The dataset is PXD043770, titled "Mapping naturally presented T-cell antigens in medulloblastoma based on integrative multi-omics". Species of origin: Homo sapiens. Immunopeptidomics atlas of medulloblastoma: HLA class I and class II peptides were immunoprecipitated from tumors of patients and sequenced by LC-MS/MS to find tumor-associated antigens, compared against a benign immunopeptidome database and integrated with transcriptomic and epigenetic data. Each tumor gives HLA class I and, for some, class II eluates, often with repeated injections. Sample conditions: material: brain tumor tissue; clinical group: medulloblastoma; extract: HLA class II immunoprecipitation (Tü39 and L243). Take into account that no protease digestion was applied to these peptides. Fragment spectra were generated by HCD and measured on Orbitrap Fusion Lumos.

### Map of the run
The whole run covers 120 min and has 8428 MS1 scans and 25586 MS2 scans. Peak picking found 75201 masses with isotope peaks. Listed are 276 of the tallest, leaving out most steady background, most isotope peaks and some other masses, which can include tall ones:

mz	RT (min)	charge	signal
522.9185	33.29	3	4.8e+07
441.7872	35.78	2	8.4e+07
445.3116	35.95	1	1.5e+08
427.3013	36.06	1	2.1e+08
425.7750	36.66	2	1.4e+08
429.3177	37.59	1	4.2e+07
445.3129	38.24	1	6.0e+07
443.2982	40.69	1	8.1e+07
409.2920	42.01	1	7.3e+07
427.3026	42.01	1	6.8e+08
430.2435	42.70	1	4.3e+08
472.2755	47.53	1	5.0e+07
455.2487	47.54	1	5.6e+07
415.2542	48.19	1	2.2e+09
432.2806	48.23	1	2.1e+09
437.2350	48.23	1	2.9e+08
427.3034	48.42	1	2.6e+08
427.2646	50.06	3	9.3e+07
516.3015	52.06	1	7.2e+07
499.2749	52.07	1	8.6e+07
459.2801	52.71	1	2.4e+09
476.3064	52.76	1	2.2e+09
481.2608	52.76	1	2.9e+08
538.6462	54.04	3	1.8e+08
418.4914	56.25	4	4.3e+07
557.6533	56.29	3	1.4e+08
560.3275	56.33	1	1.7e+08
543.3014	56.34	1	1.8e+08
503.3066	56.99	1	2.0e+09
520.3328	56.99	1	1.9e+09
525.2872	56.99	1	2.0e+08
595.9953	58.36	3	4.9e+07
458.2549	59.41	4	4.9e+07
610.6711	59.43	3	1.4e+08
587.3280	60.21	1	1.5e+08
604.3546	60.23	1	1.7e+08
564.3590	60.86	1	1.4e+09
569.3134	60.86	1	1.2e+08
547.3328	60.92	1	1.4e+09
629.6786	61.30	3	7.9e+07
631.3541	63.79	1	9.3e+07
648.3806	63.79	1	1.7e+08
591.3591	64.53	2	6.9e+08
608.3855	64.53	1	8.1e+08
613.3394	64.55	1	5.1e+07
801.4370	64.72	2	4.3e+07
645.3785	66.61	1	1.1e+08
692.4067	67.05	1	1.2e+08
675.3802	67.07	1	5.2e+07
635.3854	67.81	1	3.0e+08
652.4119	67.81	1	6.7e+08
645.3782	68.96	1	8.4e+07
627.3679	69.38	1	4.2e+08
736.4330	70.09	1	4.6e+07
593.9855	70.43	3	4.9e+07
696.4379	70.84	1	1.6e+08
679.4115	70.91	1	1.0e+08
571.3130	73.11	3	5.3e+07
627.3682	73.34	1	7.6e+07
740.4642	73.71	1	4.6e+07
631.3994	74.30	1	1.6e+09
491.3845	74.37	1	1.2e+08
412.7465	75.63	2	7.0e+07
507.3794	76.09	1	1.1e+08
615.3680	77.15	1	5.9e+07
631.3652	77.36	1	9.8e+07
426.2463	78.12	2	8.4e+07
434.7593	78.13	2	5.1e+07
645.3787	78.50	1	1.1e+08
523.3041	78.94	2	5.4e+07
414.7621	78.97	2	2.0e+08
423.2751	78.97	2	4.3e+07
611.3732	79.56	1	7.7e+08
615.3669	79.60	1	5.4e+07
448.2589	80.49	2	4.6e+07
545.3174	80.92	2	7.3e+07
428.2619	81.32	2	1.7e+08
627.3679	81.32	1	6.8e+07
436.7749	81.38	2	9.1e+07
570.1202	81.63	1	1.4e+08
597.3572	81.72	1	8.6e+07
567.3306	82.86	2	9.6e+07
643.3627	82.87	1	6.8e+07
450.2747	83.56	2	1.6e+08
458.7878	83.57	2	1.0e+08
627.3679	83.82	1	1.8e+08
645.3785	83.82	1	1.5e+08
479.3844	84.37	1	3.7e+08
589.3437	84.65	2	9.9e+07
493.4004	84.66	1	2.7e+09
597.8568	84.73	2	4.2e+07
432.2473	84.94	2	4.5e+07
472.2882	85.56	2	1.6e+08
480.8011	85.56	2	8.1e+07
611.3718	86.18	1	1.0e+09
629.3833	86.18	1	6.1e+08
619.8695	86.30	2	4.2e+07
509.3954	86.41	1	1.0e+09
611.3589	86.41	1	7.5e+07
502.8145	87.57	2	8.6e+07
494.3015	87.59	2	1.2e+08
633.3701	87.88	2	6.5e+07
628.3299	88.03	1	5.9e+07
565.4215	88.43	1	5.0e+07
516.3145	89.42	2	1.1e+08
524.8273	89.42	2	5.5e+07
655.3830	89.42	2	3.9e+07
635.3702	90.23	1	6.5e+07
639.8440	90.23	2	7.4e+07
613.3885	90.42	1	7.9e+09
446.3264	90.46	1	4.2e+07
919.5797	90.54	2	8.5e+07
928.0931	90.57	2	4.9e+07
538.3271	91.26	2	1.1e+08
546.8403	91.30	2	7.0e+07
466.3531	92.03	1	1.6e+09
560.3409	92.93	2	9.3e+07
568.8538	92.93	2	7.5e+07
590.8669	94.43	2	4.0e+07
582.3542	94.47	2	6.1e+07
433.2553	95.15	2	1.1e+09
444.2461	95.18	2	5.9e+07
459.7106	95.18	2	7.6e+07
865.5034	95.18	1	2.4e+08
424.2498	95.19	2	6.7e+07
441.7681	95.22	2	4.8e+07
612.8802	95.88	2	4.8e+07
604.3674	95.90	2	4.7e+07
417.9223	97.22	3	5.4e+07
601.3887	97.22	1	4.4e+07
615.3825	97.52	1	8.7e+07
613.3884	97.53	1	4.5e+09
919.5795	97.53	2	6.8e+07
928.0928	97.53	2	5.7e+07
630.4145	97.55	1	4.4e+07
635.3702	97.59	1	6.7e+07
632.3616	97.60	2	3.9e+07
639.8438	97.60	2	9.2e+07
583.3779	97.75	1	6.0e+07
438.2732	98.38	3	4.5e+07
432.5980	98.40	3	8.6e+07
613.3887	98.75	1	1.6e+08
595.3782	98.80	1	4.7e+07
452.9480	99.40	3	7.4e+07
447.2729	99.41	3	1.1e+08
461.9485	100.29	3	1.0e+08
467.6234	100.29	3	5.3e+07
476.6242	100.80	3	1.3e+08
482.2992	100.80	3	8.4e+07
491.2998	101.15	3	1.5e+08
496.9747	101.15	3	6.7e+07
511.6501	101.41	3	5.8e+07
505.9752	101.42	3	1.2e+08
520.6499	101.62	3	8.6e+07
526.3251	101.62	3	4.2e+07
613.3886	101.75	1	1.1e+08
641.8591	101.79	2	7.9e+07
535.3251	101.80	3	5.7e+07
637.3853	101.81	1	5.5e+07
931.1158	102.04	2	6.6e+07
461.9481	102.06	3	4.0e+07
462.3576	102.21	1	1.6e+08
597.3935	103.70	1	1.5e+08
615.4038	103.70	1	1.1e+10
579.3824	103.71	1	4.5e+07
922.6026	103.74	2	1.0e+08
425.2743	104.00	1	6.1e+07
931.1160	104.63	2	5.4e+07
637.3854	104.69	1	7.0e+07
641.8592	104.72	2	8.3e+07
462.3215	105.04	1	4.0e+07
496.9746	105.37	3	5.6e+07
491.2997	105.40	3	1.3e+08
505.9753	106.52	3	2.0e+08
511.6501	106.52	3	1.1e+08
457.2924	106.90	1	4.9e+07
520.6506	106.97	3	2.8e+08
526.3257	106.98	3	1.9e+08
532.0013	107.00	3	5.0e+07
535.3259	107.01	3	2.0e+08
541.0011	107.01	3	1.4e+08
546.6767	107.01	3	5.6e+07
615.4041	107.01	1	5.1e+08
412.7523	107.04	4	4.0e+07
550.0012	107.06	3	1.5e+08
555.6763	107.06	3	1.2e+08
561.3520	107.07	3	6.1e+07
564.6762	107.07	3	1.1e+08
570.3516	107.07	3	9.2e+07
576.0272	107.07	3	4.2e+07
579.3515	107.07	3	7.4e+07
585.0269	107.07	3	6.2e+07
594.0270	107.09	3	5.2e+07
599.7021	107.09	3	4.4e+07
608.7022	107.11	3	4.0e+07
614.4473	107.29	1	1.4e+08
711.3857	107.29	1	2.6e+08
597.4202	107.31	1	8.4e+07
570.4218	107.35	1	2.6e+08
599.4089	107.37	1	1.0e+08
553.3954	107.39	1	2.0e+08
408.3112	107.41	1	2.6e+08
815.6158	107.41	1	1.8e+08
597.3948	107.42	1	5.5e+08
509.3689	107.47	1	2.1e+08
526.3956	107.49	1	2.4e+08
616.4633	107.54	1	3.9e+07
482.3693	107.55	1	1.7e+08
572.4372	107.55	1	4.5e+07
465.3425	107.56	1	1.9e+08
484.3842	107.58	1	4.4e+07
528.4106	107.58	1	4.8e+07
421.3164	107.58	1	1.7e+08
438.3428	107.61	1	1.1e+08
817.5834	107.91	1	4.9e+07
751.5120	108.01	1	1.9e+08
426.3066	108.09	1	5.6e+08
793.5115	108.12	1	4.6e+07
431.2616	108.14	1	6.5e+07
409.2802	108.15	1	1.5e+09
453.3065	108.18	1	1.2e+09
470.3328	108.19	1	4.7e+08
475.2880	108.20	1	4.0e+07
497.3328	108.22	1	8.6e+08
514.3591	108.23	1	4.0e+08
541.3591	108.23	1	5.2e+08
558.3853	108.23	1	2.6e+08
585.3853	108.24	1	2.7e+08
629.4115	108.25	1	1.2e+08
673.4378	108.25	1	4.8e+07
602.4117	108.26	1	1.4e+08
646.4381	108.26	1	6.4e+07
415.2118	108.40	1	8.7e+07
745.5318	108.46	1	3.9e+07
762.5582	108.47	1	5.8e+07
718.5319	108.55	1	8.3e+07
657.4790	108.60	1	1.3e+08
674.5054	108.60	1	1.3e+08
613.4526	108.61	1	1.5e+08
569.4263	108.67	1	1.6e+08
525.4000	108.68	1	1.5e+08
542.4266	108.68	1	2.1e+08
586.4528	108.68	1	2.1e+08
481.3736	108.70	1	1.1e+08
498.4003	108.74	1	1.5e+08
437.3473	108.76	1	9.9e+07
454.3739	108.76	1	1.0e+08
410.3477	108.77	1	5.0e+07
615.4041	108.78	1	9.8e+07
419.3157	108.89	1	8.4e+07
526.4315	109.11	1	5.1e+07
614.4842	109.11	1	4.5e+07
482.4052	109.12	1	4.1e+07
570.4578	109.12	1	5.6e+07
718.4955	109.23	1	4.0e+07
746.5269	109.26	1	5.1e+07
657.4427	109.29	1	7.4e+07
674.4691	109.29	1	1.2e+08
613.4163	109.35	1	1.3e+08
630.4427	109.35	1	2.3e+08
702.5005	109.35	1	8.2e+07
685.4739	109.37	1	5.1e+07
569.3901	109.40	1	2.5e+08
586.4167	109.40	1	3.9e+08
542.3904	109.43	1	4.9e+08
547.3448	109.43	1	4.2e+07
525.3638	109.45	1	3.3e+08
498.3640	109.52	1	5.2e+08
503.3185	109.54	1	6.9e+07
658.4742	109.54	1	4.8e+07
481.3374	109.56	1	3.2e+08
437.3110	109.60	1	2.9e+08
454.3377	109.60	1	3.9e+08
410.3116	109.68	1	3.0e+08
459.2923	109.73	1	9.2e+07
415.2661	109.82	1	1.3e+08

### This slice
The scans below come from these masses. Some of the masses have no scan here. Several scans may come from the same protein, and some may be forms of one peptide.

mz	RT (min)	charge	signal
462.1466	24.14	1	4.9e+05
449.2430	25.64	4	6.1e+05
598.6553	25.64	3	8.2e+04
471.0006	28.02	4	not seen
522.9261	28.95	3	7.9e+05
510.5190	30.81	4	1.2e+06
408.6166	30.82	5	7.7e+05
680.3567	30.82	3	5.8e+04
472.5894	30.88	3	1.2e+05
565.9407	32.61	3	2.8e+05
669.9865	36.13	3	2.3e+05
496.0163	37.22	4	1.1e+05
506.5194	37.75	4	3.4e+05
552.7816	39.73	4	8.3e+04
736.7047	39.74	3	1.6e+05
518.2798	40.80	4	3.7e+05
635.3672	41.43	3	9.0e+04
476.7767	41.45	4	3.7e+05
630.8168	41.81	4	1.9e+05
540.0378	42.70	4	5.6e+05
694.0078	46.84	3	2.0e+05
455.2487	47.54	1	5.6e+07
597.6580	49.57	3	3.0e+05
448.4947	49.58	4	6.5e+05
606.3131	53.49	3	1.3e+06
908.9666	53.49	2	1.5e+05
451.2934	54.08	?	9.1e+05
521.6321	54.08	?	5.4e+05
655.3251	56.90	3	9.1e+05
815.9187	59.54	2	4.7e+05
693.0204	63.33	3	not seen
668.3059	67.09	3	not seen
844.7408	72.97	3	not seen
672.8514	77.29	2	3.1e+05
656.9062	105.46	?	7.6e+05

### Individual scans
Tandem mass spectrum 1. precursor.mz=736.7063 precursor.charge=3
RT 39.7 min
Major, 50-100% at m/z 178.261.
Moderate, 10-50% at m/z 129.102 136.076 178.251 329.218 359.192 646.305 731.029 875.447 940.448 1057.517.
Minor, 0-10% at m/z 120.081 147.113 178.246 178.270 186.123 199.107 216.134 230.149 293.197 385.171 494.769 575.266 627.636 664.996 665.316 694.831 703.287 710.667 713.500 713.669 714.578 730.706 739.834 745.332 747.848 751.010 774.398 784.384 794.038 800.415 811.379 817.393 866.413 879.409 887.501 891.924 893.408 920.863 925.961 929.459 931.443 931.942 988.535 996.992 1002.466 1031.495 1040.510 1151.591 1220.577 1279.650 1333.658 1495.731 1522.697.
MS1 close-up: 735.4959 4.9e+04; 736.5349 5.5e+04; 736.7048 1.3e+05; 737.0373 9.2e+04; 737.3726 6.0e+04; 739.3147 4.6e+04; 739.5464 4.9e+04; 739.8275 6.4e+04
Likeliest peptide: KSLPSEASEQYLTKASEPDK
ID confidence: 0.99
Annotated peaks: 129.102: y1-H2O, 136.076: immonium Y, 147.113: y1, 199.107: b2-NH3, 216.134: b2, 230.149: int. TK, 329.218: b3, 359.192: y3, 385.171: int. PSEA, 494.769: y9 2+, 575.266: y5, 646.305: y6, 664.996: y18 3+, 730.706: prec-H2O 3+, 731.029: prec-NH3 3+, 774.398: y7, 800.415: b8, 875.447: y8, 891.924: y16 2+, 929.459: b9, 931.443: y17-H2O 2+, 931.942: y17-NH3 2+, 940.448: y17 2+, 988.535: y9, 996.992: y18 2+, 1031.495: b19 2+, 1040.510: y19 2+, 1057.517: b10, 1151.591: y10, 1220.577: b11, 1279.650: y11, 1333.658: b12, 1495.731: y13

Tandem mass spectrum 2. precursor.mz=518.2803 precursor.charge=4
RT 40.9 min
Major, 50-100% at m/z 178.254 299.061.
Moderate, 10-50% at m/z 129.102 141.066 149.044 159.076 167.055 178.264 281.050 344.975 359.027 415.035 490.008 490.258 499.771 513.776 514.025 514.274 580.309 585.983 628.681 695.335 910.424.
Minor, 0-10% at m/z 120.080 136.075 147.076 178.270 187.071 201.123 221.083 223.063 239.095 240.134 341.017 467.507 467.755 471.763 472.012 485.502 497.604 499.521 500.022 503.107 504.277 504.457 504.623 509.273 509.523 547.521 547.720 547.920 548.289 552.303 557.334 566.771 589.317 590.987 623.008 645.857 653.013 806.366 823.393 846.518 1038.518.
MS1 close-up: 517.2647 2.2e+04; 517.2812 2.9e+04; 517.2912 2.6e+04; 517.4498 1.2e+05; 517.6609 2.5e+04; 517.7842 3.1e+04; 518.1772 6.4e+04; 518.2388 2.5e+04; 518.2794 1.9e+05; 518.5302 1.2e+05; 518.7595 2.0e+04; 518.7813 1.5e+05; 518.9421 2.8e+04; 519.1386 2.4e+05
Likeliest peptide: GEKTFRTLVKSQDERYI
ID confidence: 0.99
Annotated peaks: 120.080: immonium F, 136.075: immonium Y, 159.076: a2, 187.071: b2, 471.763: y15 4+, 472.012: y15 4+ M+1, 497.604: b13 3+, 513.776: prec-H2O 4+, 514.025: prec-NH3 4+, 514.274: prec-NH3 4+ M+1, 552.303: y13 3+, 580.309: y4, 585.983: y14 3+, 628.681: y15 3+, 695.335: y5, 806.366: y6-NH3, 823.393: y6, 910.424: y7, 1038.518: y8

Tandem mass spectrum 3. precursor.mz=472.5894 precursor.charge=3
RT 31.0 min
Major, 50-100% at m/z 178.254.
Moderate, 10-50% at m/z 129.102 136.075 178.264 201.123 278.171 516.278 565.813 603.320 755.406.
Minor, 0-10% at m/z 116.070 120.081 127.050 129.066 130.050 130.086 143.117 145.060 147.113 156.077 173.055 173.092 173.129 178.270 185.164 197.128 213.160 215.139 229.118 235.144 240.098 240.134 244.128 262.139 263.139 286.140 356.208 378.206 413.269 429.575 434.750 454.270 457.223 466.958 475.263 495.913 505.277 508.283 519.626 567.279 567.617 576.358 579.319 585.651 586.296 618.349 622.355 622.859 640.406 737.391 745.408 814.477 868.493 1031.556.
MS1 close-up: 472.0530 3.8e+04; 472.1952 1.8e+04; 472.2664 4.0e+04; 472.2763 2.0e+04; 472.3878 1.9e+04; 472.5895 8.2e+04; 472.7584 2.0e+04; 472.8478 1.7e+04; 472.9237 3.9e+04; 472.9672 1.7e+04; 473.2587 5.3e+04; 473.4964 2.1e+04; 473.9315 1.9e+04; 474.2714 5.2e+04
Likeliest peptide: GDIVYIHKEVDK
ID confidence: 0.99
Annotated peaks: 129.102: y1-H2O, 130.086: y1-NH3, 136.075: immonium Y, 145.060: a2, 147.113: y1, 173.055: b2, 244.128: y2-H2O, 262.139: y2, 286.140: b3, 378.206: y6 2+, 434.750: y7 2+, 516.278: y8 2+, 565.813: y9 2+, 618.349: y5, 622.355: y10 2+, 622.859: y10 2+ M+1, 737.391: y6-H2O, 755.406: y6, 868.493: y7, 1031.556: y8

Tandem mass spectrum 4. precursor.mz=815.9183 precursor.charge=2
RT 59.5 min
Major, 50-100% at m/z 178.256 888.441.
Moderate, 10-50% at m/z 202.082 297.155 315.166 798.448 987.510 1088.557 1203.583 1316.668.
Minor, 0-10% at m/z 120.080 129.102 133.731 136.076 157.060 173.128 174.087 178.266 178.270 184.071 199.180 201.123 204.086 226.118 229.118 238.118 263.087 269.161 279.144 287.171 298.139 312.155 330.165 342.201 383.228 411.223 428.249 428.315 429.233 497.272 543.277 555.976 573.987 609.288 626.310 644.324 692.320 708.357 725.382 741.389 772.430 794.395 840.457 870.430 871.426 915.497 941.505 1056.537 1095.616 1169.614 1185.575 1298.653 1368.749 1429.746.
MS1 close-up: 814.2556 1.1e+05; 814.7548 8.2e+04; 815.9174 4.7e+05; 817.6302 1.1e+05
Likeliest peptide: NSLLDTVPVRSSVDE
ID confidence: 0.99
Annotated peaks: 173.128: int. SL-CO, 174.087: a2, 184.071: b2-H2O, 201.123: int. SL, 202.082: b2, 229.118: int. LD, 263.087: y2, 287.171: a3, 297.155: b3-H2O, 298.139: b3-NH3, 312.155: int. LDT-H2O, 315.166: b3, 330.165: int. LDT, 342.201: int. LLD, 411.223: b4-NH3, 428.249: b4, 429.233: int. SLLD, 543.277: b5, 626.310: b6-H2O, 644.324: b6, 692.320: y6, 725.382: b7-H2O, 870.430: y8-H2O, 871.426: y8-H2O M+1, 888.441: y8, 987.510: y9, 1088.557: y10, 1095.616: b10, 1185.575: y11-H2O, 1203.583: y11, 1298.653: y12-H2O, 1316.668: y12, 1368.749: b13, 1429.746: y13

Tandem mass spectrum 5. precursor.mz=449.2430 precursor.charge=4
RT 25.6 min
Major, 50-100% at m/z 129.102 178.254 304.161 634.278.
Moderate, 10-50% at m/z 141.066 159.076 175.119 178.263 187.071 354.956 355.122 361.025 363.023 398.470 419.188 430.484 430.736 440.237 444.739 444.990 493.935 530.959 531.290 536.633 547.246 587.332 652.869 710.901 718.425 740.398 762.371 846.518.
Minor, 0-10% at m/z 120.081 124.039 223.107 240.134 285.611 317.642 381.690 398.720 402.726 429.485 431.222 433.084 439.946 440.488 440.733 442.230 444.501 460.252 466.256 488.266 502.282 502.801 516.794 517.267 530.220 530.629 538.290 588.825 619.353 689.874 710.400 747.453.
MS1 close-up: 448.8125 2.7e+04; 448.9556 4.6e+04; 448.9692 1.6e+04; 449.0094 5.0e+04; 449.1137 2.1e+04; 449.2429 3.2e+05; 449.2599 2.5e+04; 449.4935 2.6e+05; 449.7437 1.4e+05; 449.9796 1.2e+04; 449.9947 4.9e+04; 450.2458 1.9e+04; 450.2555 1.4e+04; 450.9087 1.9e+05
Relative to scan 2, the neutral mass is about 276.15 Da lighter. Recurring here: that scan's b2. Shifted by that mass: that scan's y4 to 304.161 (y2 here), y5 to 419.188 (y3 here), y6 to 547.246 (y4 here), y7 to 634.278 (y5 here), y8 to 762.371 (y6 here).
Likeliest peptide: GEKTFRTLVKSQDER
ID confidence: 0.99
Annotated peaks: 120.081: immonium F, 159.076: a2, 175.119: y1, 187.071: b2, 304.161: y2, 317.642: y5 2+, 381.690: y6 2+, 402.726: y13 4+, 419.188: y3, 431.222: y7 2+, 444.739: prec-H2O 4+, 444.990: prec-NH3 4+, 460.252: y11 3+, 493.935: y12 3+, 516.794: b9 2+, 530.220: y4-NH3, 536.633: y13 3+, 538.290: y9 2+, 547.246: y4, 634.278: y5, 689.874: y11 2+, 740.398: y12 2+, 762.371: y6

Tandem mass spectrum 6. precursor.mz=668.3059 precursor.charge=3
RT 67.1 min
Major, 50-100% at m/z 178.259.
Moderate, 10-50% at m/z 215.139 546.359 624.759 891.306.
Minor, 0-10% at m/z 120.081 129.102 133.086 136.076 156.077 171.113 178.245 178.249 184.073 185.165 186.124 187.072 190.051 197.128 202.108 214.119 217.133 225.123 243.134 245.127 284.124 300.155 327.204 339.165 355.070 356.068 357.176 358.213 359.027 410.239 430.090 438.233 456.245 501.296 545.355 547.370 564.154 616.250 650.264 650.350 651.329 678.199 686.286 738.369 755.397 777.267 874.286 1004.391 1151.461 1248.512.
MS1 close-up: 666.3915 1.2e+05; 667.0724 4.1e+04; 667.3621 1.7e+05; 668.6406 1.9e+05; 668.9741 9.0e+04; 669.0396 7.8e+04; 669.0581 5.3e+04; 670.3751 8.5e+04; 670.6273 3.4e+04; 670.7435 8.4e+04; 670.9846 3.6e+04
Likeliest peptide: no reliable match

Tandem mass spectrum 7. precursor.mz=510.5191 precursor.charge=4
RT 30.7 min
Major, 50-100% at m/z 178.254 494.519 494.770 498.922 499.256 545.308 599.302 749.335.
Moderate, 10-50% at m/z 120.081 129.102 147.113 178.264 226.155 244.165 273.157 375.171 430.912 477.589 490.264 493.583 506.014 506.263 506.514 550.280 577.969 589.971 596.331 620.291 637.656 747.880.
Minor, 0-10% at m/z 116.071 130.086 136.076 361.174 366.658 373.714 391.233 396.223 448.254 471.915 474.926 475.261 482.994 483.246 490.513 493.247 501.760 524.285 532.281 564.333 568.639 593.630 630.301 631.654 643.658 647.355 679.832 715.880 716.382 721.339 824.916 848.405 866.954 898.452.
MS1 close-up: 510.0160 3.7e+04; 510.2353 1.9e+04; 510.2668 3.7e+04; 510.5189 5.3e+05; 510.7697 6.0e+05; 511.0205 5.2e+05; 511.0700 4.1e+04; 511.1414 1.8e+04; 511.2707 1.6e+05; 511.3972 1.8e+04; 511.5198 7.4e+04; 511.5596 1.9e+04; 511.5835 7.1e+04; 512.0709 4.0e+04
Likeliest peptide: WRYNEVKKKM[Oxidation]DPGFPK
ID confidence: 0.99
Annotated peaks: 120.081: immonium F, 129.102: y1-H2O, 130.086: y1-NH3, 136.076: immonium Y, 147.113: y1, 226.155: y2-H2O, 244.165: y2, 273.157: y5 2+, 366.658: b5-NH3 2+, 375.171: b5 2+, 391.233: y3, 430.912: y11 3+, 448.254: y4, 494.519: prec-CH4SO 4+, 494.770: prec-CH4SO 4+ M+1, 498.922: b11 3+, 499.256: b11 3+ M+1, 506.014: prec-H2O 4+, 506.263: prec-NH3 4+, 506.514: prec-NH3 4+ M+1, 532.281: y9 2+, 545.308: y5, 550.280: b13 3+, 564.333: y10-CH4SO 2+, 596.331: y10 2+, 599.302: b14 3+, 620.291: b4, 631.654: b15 3+, 721.339: a5, 747.880: b11 2+, 749.335: b5, 824.916: b13 2+, 848.405: b6, 898.452: b14 2+

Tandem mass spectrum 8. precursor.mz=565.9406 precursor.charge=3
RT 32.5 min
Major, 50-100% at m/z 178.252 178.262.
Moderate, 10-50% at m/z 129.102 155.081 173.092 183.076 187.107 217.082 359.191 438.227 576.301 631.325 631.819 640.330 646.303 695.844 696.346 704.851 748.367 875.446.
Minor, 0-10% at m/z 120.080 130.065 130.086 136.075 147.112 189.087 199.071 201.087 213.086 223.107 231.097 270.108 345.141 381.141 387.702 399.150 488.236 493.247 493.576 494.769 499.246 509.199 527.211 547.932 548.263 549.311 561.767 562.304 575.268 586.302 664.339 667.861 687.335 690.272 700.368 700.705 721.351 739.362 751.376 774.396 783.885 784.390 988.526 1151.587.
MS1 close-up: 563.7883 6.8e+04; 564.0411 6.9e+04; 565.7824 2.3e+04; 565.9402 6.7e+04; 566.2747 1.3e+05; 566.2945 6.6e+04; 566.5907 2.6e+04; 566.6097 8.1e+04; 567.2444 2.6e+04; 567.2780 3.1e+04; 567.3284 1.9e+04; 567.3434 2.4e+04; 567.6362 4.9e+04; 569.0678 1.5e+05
Against scan 1, the neutral mass is about 512.30 Da lighter. Recurring here: scan 1's y3, y5, y6, y7, y8, y9, y9 2+ and y10.
Likeliest peptide: EASEQYLTKASEPDK
ID confidence: 0.99
Annotated peaks: 129.102: y1-H2O, 130.086: y1-NH3, 136.075: immonium Y, 147.112: y1, 173.092: a2, 183.076: b2-H2O, 189.087: int. SE-CO, 199.071: int. SE-H2O, 201.087: b2, 213.086: int. PD, 217.082: int. SE, 270.108: b3-H2O, 345.141: int. SEQ, 359.191: y3, 387.702: y7 2+, 399.150: b4-H2O, 438.227: y8 2+, 488.236: y4, 494.769: y9 2+, 499.246: y13 3+, 527.211: b5-H2O, 575.268: y5, 576.301: y10 2+, 631.325: y11-H2O 2+, 631.819: y11-NH3 2+, 640.330: y11 2+, 646.303: y6, 690.272: b6-H2O, 695.844: y12-H2O 2+, 696.346: y12-H2O 2+ M+1, 704.851: y12 2+, 739.362: y13-H2O 2+, 748.367: y13 2+, 774.396: y7, 783.885: y14 2+, 784.390: y14 2+ M+1, 875.446: y8, 988.526: y9, 1151.587: y10

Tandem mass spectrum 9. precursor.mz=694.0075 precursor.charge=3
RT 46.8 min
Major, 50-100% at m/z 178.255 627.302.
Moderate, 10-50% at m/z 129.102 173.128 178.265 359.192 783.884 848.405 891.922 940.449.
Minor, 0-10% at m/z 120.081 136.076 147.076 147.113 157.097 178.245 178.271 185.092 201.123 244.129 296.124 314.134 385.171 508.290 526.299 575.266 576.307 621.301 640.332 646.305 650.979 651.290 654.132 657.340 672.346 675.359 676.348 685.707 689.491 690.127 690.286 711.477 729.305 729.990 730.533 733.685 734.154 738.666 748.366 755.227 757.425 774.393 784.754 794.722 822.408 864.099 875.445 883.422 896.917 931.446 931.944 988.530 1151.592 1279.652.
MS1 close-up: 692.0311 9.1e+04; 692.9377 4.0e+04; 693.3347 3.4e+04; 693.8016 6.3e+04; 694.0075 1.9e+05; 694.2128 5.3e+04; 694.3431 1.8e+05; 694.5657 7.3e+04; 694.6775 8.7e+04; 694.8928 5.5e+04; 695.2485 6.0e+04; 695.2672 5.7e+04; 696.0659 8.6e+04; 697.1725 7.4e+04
Compared with scan 1, the neutral mass is about 128.10 Da lighter. Shared peaks include scan 1's y6, y7, y8, y9, y10, y11, y16 2+ and y17 2+. Shifted by that mass: scan 1's b3 to 201.123 (b2 here).
Likeliest peptide: SLPSEASEQYLTKASEPDK
ID confidence: 0.99
Annotated peaks: 129.102: y1-H2O, 136.076: immonium Y, 147.113: y1, 173.128: a2, 201.123: b2, 244.129: y2-H2O, 296.124: int. PSE-H2O, 314.134: int. PSE, 359.192: y3, 385.171: int. PSEA, 575.266: y5, 627.302: y17 3+, 640.332: y11 2+, 646.305: y6, 748.366: y13 2+, 774.393: y7, 783.884: y14 2+, 848.405: y15 2+, 875.445: y8, 891.922: y16 2+, 931.446: y17-H2O 2+, 931.944: y17-NH3 2+, 940.449: y17 2+, 988.530: y9, 1151.592: y10, 1279.652: y11

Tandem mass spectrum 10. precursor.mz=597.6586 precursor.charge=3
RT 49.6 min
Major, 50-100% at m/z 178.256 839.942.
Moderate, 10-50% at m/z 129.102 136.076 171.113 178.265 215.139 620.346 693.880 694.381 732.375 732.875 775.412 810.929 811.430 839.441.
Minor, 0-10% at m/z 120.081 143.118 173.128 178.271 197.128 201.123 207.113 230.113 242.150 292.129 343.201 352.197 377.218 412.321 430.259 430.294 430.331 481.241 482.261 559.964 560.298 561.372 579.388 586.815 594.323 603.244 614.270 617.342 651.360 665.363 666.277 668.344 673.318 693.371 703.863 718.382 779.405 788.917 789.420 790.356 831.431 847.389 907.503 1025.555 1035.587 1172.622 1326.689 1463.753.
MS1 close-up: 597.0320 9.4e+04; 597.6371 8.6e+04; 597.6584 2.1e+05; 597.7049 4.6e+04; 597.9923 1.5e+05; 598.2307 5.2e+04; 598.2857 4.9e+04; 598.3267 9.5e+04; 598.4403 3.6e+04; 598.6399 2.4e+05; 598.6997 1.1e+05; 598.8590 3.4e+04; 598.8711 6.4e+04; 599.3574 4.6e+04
Likeliest peptide: IGAYFGFKKNAIEHPV
ID confidence: 0.99
Annotated peaks: 120.081: immonium F, 136.076: immonium Y, 143.118: a2, 171.113: b2, 197.128: y2-H2O, 215.139: y2, 242.150: b3, 292.129: int. GAY, 352.197: y3, 481.241: y4, 559.964: y15 3+, 560.298: y15 3+ M+1, 594.323: y5, 620.346: y11 2+, 665.363: y6, 693.880: y12 2+, 694.381: y12 2+ M+1, 775.412: y13 2+, 779.405: y7, 788.917: b14 2+, 789.420: b14 2+ M+1, 810.929: y14 2+, 811.430: y14 2+ M+1, 839.441: y15 2+, 839.942: y15 2+ M+1, 907.503: y8, 1035.587: y9

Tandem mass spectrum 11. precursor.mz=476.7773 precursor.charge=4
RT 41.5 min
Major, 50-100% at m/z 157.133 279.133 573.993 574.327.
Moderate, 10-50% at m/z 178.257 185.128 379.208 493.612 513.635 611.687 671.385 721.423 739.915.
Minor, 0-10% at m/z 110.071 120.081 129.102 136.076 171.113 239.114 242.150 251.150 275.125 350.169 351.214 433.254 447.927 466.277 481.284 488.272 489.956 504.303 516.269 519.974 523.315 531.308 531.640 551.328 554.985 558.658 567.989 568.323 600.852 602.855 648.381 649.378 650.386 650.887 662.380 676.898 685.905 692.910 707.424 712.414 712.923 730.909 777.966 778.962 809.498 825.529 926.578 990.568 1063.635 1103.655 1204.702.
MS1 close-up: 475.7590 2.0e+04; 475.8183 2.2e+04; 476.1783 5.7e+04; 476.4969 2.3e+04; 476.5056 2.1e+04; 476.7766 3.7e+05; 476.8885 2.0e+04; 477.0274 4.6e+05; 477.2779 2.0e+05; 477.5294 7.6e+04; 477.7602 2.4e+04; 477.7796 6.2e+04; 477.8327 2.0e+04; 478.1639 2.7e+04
Likeliest peptide: ALGAIHHTISVRVKAAPY
ID confidence: 0.99
Annotated peaks: 110.071: immonium H, 136.076: immonium Y, 157.133: a2, 171.113: int. LG, 185.128: b2, 239.114: int. HT, 242.150: b3, 251.150: int. IH, 275.125: int. HH, 279.133: y2, 350.169: y3, 379.208: int. GAIH, 447.927: y12 3+, 493.612: y13 3+, 531.308: y14 3+, 531.640: y14 3+ M+1, 554.985: y15 3+, 573.993: y16 3+, 574.327: y16 3+ M+1, 602.855: y11 2+, 611.687: y17 3+, 662.380: y12-H2O 2+, 671.385: y12 2+, 730.909: y13-H2O 2+, 739.915: y13 2+, 777.966: b15 2+, 990.568: y9, 1103.655: y10, 1204.702: y11

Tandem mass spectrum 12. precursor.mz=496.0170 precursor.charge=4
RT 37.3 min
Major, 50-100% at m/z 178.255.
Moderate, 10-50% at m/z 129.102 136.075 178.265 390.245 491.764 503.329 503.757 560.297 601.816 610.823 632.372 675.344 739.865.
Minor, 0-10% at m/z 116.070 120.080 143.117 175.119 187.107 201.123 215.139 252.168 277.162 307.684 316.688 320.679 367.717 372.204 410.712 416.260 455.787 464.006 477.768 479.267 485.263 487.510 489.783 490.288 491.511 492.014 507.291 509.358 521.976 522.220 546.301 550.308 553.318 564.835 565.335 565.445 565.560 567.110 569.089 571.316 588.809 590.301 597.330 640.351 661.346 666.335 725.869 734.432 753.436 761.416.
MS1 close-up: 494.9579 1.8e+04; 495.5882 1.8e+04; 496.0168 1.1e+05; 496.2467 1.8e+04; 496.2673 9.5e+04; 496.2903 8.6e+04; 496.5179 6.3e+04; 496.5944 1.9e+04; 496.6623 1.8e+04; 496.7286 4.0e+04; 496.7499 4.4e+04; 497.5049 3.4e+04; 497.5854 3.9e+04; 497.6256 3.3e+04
Likeliest peptide: EQRRYVSSLTEEISKR
ID confidence: 0.90
Annotated peaks: 136.075: immonium Y, 175.119: y1, 187.107: int. VS, 201.123: int. SL, 215.139: int. LT, 252.168: y4 2+, 307.684: y5-H2O 2+, 316.688: y5 2+, 372.204: y6-H2O 2+, 390.245: y3, 479.267: y8-H2O 2+, 491.511: prec-H2O 4+, 491.764: prec-NH3 4+, 492.014: prec-NH3 4+ M+1, 503.329: y4, 503.757: b8 2+, 560.297: b9 2+, 601.816: b10-H2O 2+, 610.823: b10 2+, 632.372: y5, 666.335: b11-H2O 2+, 675.344: b11 2+, 739.865: b12 2+, 761.416: y6

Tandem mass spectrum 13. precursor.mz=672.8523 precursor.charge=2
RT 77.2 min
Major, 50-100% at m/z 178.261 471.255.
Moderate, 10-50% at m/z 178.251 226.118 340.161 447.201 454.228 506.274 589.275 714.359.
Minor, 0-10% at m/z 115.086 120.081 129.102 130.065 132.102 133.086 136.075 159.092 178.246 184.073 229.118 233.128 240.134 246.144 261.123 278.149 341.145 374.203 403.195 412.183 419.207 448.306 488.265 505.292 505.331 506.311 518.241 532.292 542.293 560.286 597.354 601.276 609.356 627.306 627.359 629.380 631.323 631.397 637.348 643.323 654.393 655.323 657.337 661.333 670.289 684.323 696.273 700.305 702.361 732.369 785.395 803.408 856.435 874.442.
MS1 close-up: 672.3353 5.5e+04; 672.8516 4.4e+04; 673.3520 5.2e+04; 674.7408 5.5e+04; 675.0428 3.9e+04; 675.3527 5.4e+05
Likeliest peptide: AAPYWITAPQNL
ID confidence: 0.99
Annotated peaks: 115.086: a2, 132.102: y1, 136.075: immonium Y, 159.092: immonium W, 229.118: y2-NH3, 240.134: b3, 246.144: y2, 340.161: int. PQN, 374.203: y3, 403.195: b4, 447.201: int. PYW, 454.228: y4-NH3, 471.255: y4, 518.241: int. APYW, 542.293: y5, 560.286: int. PYWI, 589.275: b5, 661.333: int. PYWIT, 702.361: b6, 732.369: int. PYWITA, 785.395: b7-H2O, 803.408: b7, 856.435: b8-H2O, 874.442: b8

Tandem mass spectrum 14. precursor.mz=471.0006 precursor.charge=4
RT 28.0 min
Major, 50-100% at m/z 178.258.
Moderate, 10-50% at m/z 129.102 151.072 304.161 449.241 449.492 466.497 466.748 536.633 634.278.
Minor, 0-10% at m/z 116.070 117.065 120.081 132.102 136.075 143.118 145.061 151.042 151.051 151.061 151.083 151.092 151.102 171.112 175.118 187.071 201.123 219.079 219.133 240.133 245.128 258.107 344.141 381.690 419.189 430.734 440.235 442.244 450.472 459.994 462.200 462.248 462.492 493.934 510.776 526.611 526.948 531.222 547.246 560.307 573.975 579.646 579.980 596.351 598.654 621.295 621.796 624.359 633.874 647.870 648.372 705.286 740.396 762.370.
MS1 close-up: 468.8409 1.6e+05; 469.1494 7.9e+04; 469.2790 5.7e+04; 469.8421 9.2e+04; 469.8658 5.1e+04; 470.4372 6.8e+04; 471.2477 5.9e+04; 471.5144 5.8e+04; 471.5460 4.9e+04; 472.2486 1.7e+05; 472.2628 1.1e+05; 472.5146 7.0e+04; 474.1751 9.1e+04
Against scan 5, the neutral mass is about 87.03 Da heavier. The peaks in common include scan 5's y3, y4, y5, y6, y6 2+, y12 2+, y12 3+ and y13 3+. Shifted by that mass, divided by the ion's charge: that scan's b9 2+ to 560.307 (b10 2+ here).
Likeliest peptide: SGEKTFRTLVKSQDER
ID confidence: 0.99
Annotated peaks: 117.065: a2, 120.081: immonium F, 145.061: b2, 175.118: y1, 304.161: y2, 381.690: y6 2+, 419.189: y3, 449.241: y15 4+, 449.492: y15 4+ M+1, 466.497: prec-H2O 4+, 466.748: prec-NH3 4+, 493.934: y12 3+, 510.776: b9 2+, 526.611: b14 3+, 526.948: b14 3+ M+1, 536.633: y13 3+, 547.246: y4, 560.307: b10 2+, 579.646: y14 3+, 579.980: y14 3+ M+1, 598.654: y15 3+, 624.359: b11 2+, 634.278: y5, 740.396: y12 2+, 762.370: y6

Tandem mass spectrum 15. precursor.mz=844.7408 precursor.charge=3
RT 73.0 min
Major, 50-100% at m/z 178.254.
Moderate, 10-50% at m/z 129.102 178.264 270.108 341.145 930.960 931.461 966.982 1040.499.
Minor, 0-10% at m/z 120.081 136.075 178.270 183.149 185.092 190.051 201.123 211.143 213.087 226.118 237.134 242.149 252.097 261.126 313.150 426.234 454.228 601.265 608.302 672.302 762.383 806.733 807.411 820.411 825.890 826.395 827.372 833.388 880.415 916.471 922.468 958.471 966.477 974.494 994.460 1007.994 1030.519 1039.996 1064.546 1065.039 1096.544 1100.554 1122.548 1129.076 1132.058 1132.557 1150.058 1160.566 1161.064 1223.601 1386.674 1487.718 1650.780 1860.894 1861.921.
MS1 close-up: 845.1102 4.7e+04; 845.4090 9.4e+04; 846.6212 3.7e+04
Likeliest peptide: DPGALM[Oxidation]APIYTYTKNFRLSQDD
ID confidence: 0.99
Annotated peaks: 120.081: immonium F, 136.075: immonium Y, 185.092: a2, 213.087: b2, 226.118: int. PGA, 242.149: int. GAL, 252.097: b3-H2O, 270.108: b3, 313.150: a4, 341.145: b4, 426.234: a5, 454.228: b5, 601.265: b6, 608.302: b7-CH4SO, 672.302: b7, 825.890: y13 2+, 826.395: y13 2+ M+1, 880.415: y7, 930.960: y15 2+, 931.461: y15 2+ M+1, 966.477: y16 2+, 966.982: y16 2+ M+1, 994.460: y8, 1007.994: y17-CH4SO 2+, 1039.996: y17 2+, 1040.499: y17 2+ M+1, 1064.546: y18-CH4SO 2+, 1096.544: y18 2+, 1122.548: y9, 1132.058: y19 2+, 1132.557: y19 2+ M+1, 1160.566: y20 2+, 1223.601: y10, 1386.674: y11, 1487.718: y12, 1650.780: y13

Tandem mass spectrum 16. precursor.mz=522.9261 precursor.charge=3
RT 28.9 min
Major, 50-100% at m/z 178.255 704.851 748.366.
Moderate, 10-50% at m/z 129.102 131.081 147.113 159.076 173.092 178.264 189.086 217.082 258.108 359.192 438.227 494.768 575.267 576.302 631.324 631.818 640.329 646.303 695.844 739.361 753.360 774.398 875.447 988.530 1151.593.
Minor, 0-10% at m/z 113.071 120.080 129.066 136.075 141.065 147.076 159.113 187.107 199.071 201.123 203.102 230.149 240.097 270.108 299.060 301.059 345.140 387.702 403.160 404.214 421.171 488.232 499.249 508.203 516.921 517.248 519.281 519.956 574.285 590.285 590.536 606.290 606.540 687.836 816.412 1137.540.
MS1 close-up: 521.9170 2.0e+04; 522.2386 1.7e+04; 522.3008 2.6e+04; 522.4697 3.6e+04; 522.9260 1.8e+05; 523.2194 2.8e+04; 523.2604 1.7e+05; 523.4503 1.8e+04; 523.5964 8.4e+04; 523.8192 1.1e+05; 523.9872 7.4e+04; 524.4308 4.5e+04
Compared with scan 8, the neutral mass is about 129.04 Da lighter. The peaks in common include scan 8's y9, y9 2+, y10, y10 2+, y11 2+, y12 2+, y13 2+ and y13 3+.
Likeliest peptide: ASEQYLTKASEPDK
ID confidence: 0.99
Annotated peaks: 129.102: y1-H2O, 131.081: a2, 136.075: immonium Y, 141.065: b2-H2O, 147.113: y1, 159.076: b2, 189.086: int. SE-CO, 199.071: int. SE-H2O, 217.082: int. SE, 230.149: int. TK, 240.097: int. EQ-H2O, 258.108: int. EQ, 270.108: b3-H2O, 345.140: int. SEQ, 359.192: y3, 387.702: y7 2+, 403.160: int. EQY-H2O, 421.171: int. EQY, 438.227: y8 2+, 488.232: y4, 494.768: y9 2+, 499.249: y13 3+, 508.203: int. SEQY, 516.921: prec-H2O 3+, 517.248: prec-NH3 3+, 575.267: y5, 576.302: y10 2+, 631.324: y11-H2O 2+, 631.818: y11-NH3 2+, 640.329: y11 2+, 646.303: y6, 695.844: y12-H2O 2+, 704.851: y12 2+, 739.361: y13-H2O 2+, 748.366: y13 2+, 774.398: y7, 875.447: y8, 988.530: y9, 1151.593: y10

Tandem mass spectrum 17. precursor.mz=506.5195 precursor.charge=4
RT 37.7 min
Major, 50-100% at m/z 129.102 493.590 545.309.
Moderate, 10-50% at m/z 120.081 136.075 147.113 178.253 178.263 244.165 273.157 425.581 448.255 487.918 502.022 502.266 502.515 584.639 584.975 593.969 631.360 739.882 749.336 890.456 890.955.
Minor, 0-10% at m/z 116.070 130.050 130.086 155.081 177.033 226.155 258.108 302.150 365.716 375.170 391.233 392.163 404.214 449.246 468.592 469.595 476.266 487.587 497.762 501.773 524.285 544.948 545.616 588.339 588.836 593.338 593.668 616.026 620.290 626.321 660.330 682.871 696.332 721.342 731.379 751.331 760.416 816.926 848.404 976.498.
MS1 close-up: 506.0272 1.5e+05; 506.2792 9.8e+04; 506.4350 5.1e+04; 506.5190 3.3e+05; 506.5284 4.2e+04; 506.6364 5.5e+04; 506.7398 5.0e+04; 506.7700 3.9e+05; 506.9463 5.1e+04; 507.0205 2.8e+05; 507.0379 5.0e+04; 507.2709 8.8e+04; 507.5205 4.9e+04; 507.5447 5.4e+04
Relative to scan 7, this peptide measures about 16.00 Da lighter. The peaks in common include scan 7's b5 2+, b6, y1, y2, y3, y4, y5 and y5 2+. Moved by the same mass, divided by the ion's charge: scan 7's b11 2+ to 739.882, b11 3+ to 493.590, b13 2+ to 816.926, b13 3+ to 544.948, b14 2+ to 890.456.
Likeliest peptide: WRYNEVKKKMDPGFPK
ID confidence: 0.99
Annotated peaks: 120.081: immonium F, 129.102: y1-H2O, 130.086: y1-NH3, 136.075: immonium Y, 147.113: y1, 155.081: int. PG, 226.155: y2-H2O, 244.165: y2, 273.157: y5 2+, 302.150: int. PGF, 375.170: b5 2+, 391.233: y3, 425.581: y11 3+, 448.255: y4, 468.592: y12 3+, 493.590: b11 3+, 502.266: prec-NH3 4+, 502.515: prec-NH3 4+ M+1, 524.285: y9 2+, 544.948: b13 3+, 545.309: y5, 588.339: y10 2+, 588.836: y10 2+ M+1, 593.969: b14 3+, 620.290: b4, 626.321: b15 3+, 660.330: y6, 721.342: a5, 739.882: b11 2+, 749.336: b5, 816.926: b13 2+, 848.404: b6, 890.456: b14 2+, 890.955: b14 2+ M+1, 976.498: b7

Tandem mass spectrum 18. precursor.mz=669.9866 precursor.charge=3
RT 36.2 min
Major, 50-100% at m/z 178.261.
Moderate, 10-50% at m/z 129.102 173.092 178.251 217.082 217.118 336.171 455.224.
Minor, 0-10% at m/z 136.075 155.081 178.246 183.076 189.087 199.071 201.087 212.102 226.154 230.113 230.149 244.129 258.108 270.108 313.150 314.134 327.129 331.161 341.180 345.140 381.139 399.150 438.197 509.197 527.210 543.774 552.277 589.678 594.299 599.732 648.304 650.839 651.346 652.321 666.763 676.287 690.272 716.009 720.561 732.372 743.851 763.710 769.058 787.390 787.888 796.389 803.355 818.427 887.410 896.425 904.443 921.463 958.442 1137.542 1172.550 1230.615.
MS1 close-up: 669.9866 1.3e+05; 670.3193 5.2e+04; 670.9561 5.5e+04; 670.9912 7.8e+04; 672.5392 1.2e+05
Compared with scan 8, the neutral mass is about 312.14 Da heavier. Recurring here: that scan's b2. Moved by the same mass, divided by the ion's charge: that scan's y5 to 887.410 (y8 here), y6 to 958.442 (y9 here), y7 2+ to 543.774 (y10 2+ here), y8 2+ to 594.299 (y11 2+ here), y9 2+ to 650.839 (y12 2+ here).
Likeliest peptide: EASEQYLTKASEPDKNPT
ID confidence: 0.99
Annotated peaks: 136.075: immonium Y, 173.092: a2, 183.076: b2-H2O, 201.087: b2, 217.118: y2, 270.108: b3-H2O, 313.150: y3-H2O, 314.134: y3-NH3, 327.129: int. SEQ-H2O, 331.161: y3, 336.171: y6 2+, 341.180: int. PDK, 345.140: int. SEQ, 399.150: b4-H2O, 455.224: int. PDKN, 527.210: b5-H2O, 543.774: y10 2+, 552.277: b10-H2O 2+, 594.299: y11 2+, 650.839: y12 2+, 690.272: b6-H2O, 732.372: y13 2+, 787.390: y14-H2O 2+, 787.888: y14-NH3 2+, 803.355: b7-H2O, 887.410: y8, 896.425: b16 2+, 904.443: y16 2+, 958.442: y9

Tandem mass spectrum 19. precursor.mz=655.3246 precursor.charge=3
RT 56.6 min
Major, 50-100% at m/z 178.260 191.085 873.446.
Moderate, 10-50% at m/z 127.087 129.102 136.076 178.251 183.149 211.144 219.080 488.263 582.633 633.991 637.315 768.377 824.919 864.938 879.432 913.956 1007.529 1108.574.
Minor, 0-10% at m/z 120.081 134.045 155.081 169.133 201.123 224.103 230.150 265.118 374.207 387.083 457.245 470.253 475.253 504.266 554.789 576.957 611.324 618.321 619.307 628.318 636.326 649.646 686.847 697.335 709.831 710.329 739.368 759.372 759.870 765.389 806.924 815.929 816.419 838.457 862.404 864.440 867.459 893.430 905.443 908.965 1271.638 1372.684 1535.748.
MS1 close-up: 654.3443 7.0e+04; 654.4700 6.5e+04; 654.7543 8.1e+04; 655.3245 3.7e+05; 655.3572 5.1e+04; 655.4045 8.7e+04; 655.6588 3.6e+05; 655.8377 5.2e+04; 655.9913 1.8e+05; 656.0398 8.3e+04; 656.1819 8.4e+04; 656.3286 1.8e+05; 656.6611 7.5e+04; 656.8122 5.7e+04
Likeliest peptide: M[Oxidation]APIYTYTKNFRLSQD
ID confidence: 0.99
Annotated peaks: 120.081: immonium F, 134.045: y1, 136.076: immonium Y, 155.081: b2-CH4SO, 183.149: int. PI-CO, 191.085: a2, 201.123: int. LS, 211.144: int. PI, 219.080: b2, 230.150: int. TK, 265.118: int. YT, 374.207: int. PIY, 475.253: int. PIYT, 504.266: y8 2+, 554.789: y9 2+, 582.633: y14 3+, 618.321: y5, 633.991: prec-CH4SO 3+, 636.326: y10 2+, 649.646: prec-NH3 3+, 686.847: y11 2+, 739.368: int. PIYTYT, 759.372: y12-H2O 2+, 759.870: y12-NH3 2+, 765.389: y6, 768.377: y12 2+, 824.919: y13 2+, 862.404: y7-NH3, 864.440: y14-H2O 2+, 864.938: y14-NH3 2+, 873.446: y14 2+, 879.432: y7, 908.965: y15 2+, 1007.529: y8, 1108.574: y9, 1271.638: y10, 1372.684: y11, 1535.748: y12

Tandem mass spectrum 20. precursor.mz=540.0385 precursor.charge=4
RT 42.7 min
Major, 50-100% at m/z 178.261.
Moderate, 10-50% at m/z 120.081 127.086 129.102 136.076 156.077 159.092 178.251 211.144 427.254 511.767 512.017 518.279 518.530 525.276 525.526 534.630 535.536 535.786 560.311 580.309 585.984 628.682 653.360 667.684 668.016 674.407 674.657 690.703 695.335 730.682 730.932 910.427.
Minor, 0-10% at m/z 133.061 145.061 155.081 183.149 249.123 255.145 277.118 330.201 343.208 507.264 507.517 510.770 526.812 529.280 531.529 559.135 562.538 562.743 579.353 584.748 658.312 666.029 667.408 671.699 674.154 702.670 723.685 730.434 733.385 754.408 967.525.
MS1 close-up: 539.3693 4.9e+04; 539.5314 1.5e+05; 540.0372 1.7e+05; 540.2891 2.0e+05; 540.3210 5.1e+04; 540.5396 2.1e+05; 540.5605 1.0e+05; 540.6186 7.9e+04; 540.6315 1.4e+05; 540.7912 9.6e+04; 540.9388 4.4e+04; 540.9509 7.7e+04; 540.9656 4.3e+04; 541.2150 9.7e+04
Against scan 2, this peptide measures about 87.03 Da heavier. Recurring here: scan 2's y4, y5, y7, y14 3+ and y15 3+.
Likeliest peptide: SGEKTFRTLVKSQDERYI
ID confidence: 0.99
Annotated peaks: 120.081: immonium F, 136.076: immonium Y, 145.061: b2, 518.279: y17 4+, 518.530: y17 4+ M+1, 535.536: prec-H2O 4+, 535.786: prec-NH3 4+, 560.311: b10 2+, 580.309: y4, 585.984: y14 3+, 628.682: y15 3+, 671.699: y16 3+, 690.703: y17 3+, 695.335: y5, 754.408: y12 2+, 910.427: y7

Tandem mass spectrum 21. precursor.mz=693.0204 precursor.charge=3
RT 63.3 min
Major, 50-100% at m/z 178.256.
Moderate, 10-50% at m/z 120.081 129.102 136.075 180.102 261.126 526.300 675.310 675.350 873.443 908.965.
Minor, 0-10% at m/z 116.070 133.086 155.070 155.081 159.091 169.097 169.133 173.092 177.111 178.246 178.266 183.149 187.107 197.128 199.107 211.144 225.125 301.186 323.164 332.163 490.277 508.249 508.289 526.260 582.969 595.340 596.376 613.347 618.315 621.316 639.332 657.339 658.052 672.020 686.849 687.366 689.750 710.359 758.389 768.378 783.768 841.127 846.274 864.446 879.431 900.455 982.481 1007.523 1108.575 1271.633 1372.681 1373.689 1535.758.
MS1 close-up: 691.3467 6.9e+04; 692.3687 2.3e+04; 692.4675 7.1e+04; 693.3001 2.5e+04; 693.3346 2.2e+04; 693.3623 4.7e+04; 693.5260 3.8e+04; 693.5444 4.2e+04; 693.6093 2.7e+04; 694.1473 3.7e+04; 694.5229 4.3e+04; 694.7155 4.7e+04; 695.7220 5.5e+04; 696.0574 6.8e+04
Relative to scan 19, this peptide measures about 113.09 Da heavier. Recurring here: that scan's y9, y10, y11, y11 2+, y12, y12 2+, y14 2+ and y15 2+. Moved by the same mass: scan 19's b2 to 332.163 (b3 here).
Likeliest peptide: LM[Oxidation]APIYTYTKNFRLSQD
ID confidence: 0.99
Annotated peaks: 120.081: immonium F, 136.075: immonium Y, 197.128: b2-CH4SO, 261.126: b2, 332.163: b3, 618.315: y5, 686.849: y11 2+, 768.378: y12 2+, 864.446: y14-H2O 2+, 873.443: y14 2+, 879.431: y7, 900.455: y15-NH3 2+, 908.965: y15 2+, 982.481: y16 2+, 1007.523: y8, 1108.575: y9, 1271.633: y10, 1372.681: y11, 1373.689: y11 M+1, 1535.758: y12

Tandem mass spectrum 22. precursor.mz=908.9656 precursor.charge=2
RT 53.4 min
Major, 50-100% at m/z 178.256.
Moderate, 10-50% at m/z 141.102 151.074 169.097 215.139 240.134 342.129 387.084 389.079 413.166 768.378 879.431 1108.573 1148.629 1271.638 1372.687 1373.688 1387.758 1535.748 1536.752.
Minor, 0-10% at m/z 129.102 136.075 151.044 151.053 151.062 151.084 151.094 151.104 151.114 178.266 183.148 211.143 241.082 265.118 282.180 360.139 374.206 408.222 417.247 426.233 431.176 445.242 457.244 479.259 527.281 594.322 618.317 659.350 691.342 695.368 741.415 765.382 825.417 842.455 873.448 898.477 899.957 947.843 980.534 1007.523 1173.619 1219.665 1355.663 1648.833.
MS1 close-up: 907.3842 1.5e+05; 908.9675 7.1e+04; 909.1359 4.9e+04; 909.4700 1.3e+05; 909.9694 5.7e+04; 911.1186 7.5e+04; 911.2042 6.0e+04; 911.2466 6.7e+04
Relative to scan 19, this peptide measures about 147.04 Da lighter. Recurring here: scan 19's y7, y8, y9, y10, y11, y12, y12 2+ and y14 2+.
Likeliest peptide: APIYTYTKNFRLSQD
ID confidence: 0.99
Annotated peaks: 136.075: immonium Y, 141.102: a2, 151.084: b2-H2O, 169.097: b2, 282.180: b3, 374.206: int. PIY, 417.247: a4, 445.242: b4, 618.317: y5, 691.342: b6-H2O, 765.382: y6, 768.378: y12 2+, 873.448: y14 2+, 879.431: y7, 899.957: prec-H2O 2+, 1007.523: y8, 1108.573: y9, 1271.638: y10, 1355.663: y11-NH3, 1372.687: y11, 1373.688: y11 M+1, 1535.748: y12, 1536.752: y12 M+1, 1648.833: y13

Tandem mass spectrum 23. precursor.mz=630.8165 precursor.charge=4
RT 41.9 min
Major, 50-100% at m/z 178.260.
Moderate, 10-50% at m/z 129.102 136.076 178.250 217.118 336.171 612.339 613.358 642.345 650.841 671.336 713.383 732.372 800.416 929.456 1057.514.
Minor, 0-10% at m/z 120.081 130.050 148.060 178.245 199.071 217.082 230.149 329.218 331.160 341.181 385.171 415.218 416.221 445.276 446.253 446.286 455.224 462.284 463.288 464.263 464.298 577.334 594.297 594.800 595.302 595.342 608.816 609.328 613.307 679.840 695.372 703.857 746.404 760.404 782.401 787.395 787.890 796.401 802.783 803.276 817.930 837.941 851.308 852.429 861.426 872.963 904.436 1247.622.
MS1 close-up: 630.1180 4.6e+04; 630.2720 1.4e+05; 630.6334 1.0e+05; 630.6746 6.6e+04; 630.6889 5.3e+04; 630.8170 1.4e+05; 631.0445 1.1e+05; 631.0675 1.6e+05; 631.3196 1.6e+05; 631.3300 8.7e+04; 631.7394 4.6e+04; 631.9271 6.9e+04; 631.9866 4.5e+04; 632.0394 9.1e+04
Compared with scan 1, this peptide measures about 312.14 Da heavier. Shared peaks include scan 1's b3, b8, b9 and b10. Moved by the same mass, divided by the ion's charge: that scan's y3 to 671.336 (y6 here), y9 2+ to 650.841 (y12 2+ here).
Likeliest peptide: KSLPSEASEQYLTKASEPDKNPT
ID confidence: 0.99
Annotated peaks: 136.076: immonium Y, 217.118: y2, 329.218: b3, 331.160: y3, 336.171: y6 2+, 341.181: int. PDK, 385.171: int. PSEA, 455.224: int. PDKN, 594.297: y11 2+, 594.800: y11 2+ M+1, 595.302: y11 2+ M+2, 642.345: b6, 650.841: y12 2+, 671.336: y6, 695.372: b7-H2O, 713.383: b7, 732.372: y13 2+, 782.401: b8-H2O, 787.395: y14-H2O 2+, 787.890: y14-NH3 2+, 796.401: y14 2+, 800.416: b8, 852.429: b16-NH3 2+, 904.436: y16 2+, 929.456: b9, 1057.514: b10

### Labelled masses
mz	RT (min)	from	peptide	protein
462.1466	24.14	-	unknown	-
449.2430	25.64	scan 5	GEKTFRTLVKSQDER	CACNA2D1
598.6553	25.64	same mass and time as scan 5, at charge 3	GEKTFRTLVKSQDER	CACNA2D1
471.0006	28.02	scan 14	SGEKTFRTLVKSQDER	CACNA2D1
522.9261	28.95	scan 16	ASEQYLTKASEPDK	NRCAM
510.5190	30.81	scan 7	WRYNEVKKKM[Oxidation]DPGFPK	MMP2
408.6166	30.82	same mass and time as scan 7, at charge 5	WRYNEVKKKM[Oxidation]DPGFPK	MMP2
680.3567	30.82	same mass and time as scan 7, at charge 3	WRYNEVKKKM[Oxidation]DPGFPK	MMP2
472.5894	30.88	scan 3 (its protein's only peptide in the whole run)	GDIVYIHKEVDK	SORBS3 (rests on one peptide)
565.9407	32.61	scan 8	EASEQYLTKASEPDK	NRCAM
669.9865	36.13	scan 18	EASEQYLTKASEPDKNPT	NRCAM
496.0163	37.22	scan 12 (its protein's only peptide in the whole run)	EQRRYVSSLTEEISKR	LMAN1 (rests on one peptide)
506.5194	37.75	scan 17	WRYNEVKKKMDPGFPK	MMP2
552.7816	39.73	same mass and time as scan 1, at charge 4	KSLPSEASEQYLTKASEPDK	NRCAM
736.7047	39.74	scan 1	KSLPSEASEQYLTKASEPDK	NRCAM
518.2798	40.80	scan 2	GEKTFRTLVKSQDERYI	CACNA2D1
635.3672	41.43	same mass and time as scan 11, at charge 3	ALGAIHHTISVRVKAAPY	NRCAM
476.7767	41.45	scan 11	ALGAIHHTISVRVKAAPY	NRCAM
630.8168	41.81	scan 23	KSLPSEASEQYLTKASEPDKNPT	NRCAM
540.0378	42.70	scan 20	SGEKTFRTLVKSQDERYI	CACNA2D1
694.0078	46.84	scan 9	SLPSEASEQYLTKASEPDK	NRCAM
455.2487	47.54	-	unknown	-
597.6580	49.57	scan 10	IGAYFGFKKNAIEHPV	TM9SF2
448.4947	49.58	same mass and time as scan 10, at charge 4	IGAYFGFKKNAIEHPV	TM9SF2
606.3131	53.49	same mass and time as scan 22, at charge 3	APIYTYTKNFRLSQD	MMP2
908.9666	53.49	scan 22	APIYTYTKNFRLSQD	MMP2
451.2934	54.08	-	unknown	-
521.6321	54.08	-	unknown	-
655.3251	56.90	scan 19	M[Oxidation]APIYTYTKNFRLSQD	MMP2
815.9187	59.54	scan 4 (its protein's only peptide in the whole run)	NSLLDTVPVRSSVDE	PLTP (rests on one peptide)
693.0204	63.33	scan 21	LM[Oxidation]APIYTYTKNFRLSQD	MMP2
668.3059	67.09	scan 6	unknown	-
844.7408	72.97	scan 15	DPGALM[Oxidation]APIYTYTKNFRLSQDD	MMP2
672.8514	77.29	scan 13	AAPYWITAPQNL	NRCAM
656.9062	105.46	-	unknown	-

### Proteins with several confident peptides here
- Scans 1, 8, 9, 11, 13, 16, 18 and 23: 8 peptides of Neuronal cell adhesion molecule (NRCAM, Q92823). These scans cover residues 345-370 and 729-751 of its 1304 residues.
- Scans 2, 5, 14 and 20: 4 peptides of Voltage-dependent calcium channel subunit alpha-2/delta-1 (CACNA2D1, P54289). These scans cover residues 583-600 of its 1103 residues.
- Scans 7, 15, 17, 19, 21 and 22: 5 peptides of 72 kDa type IV collagenase (MMP2, P08253). These scans cover residues 416-437 and 589-604 of its 660 residues.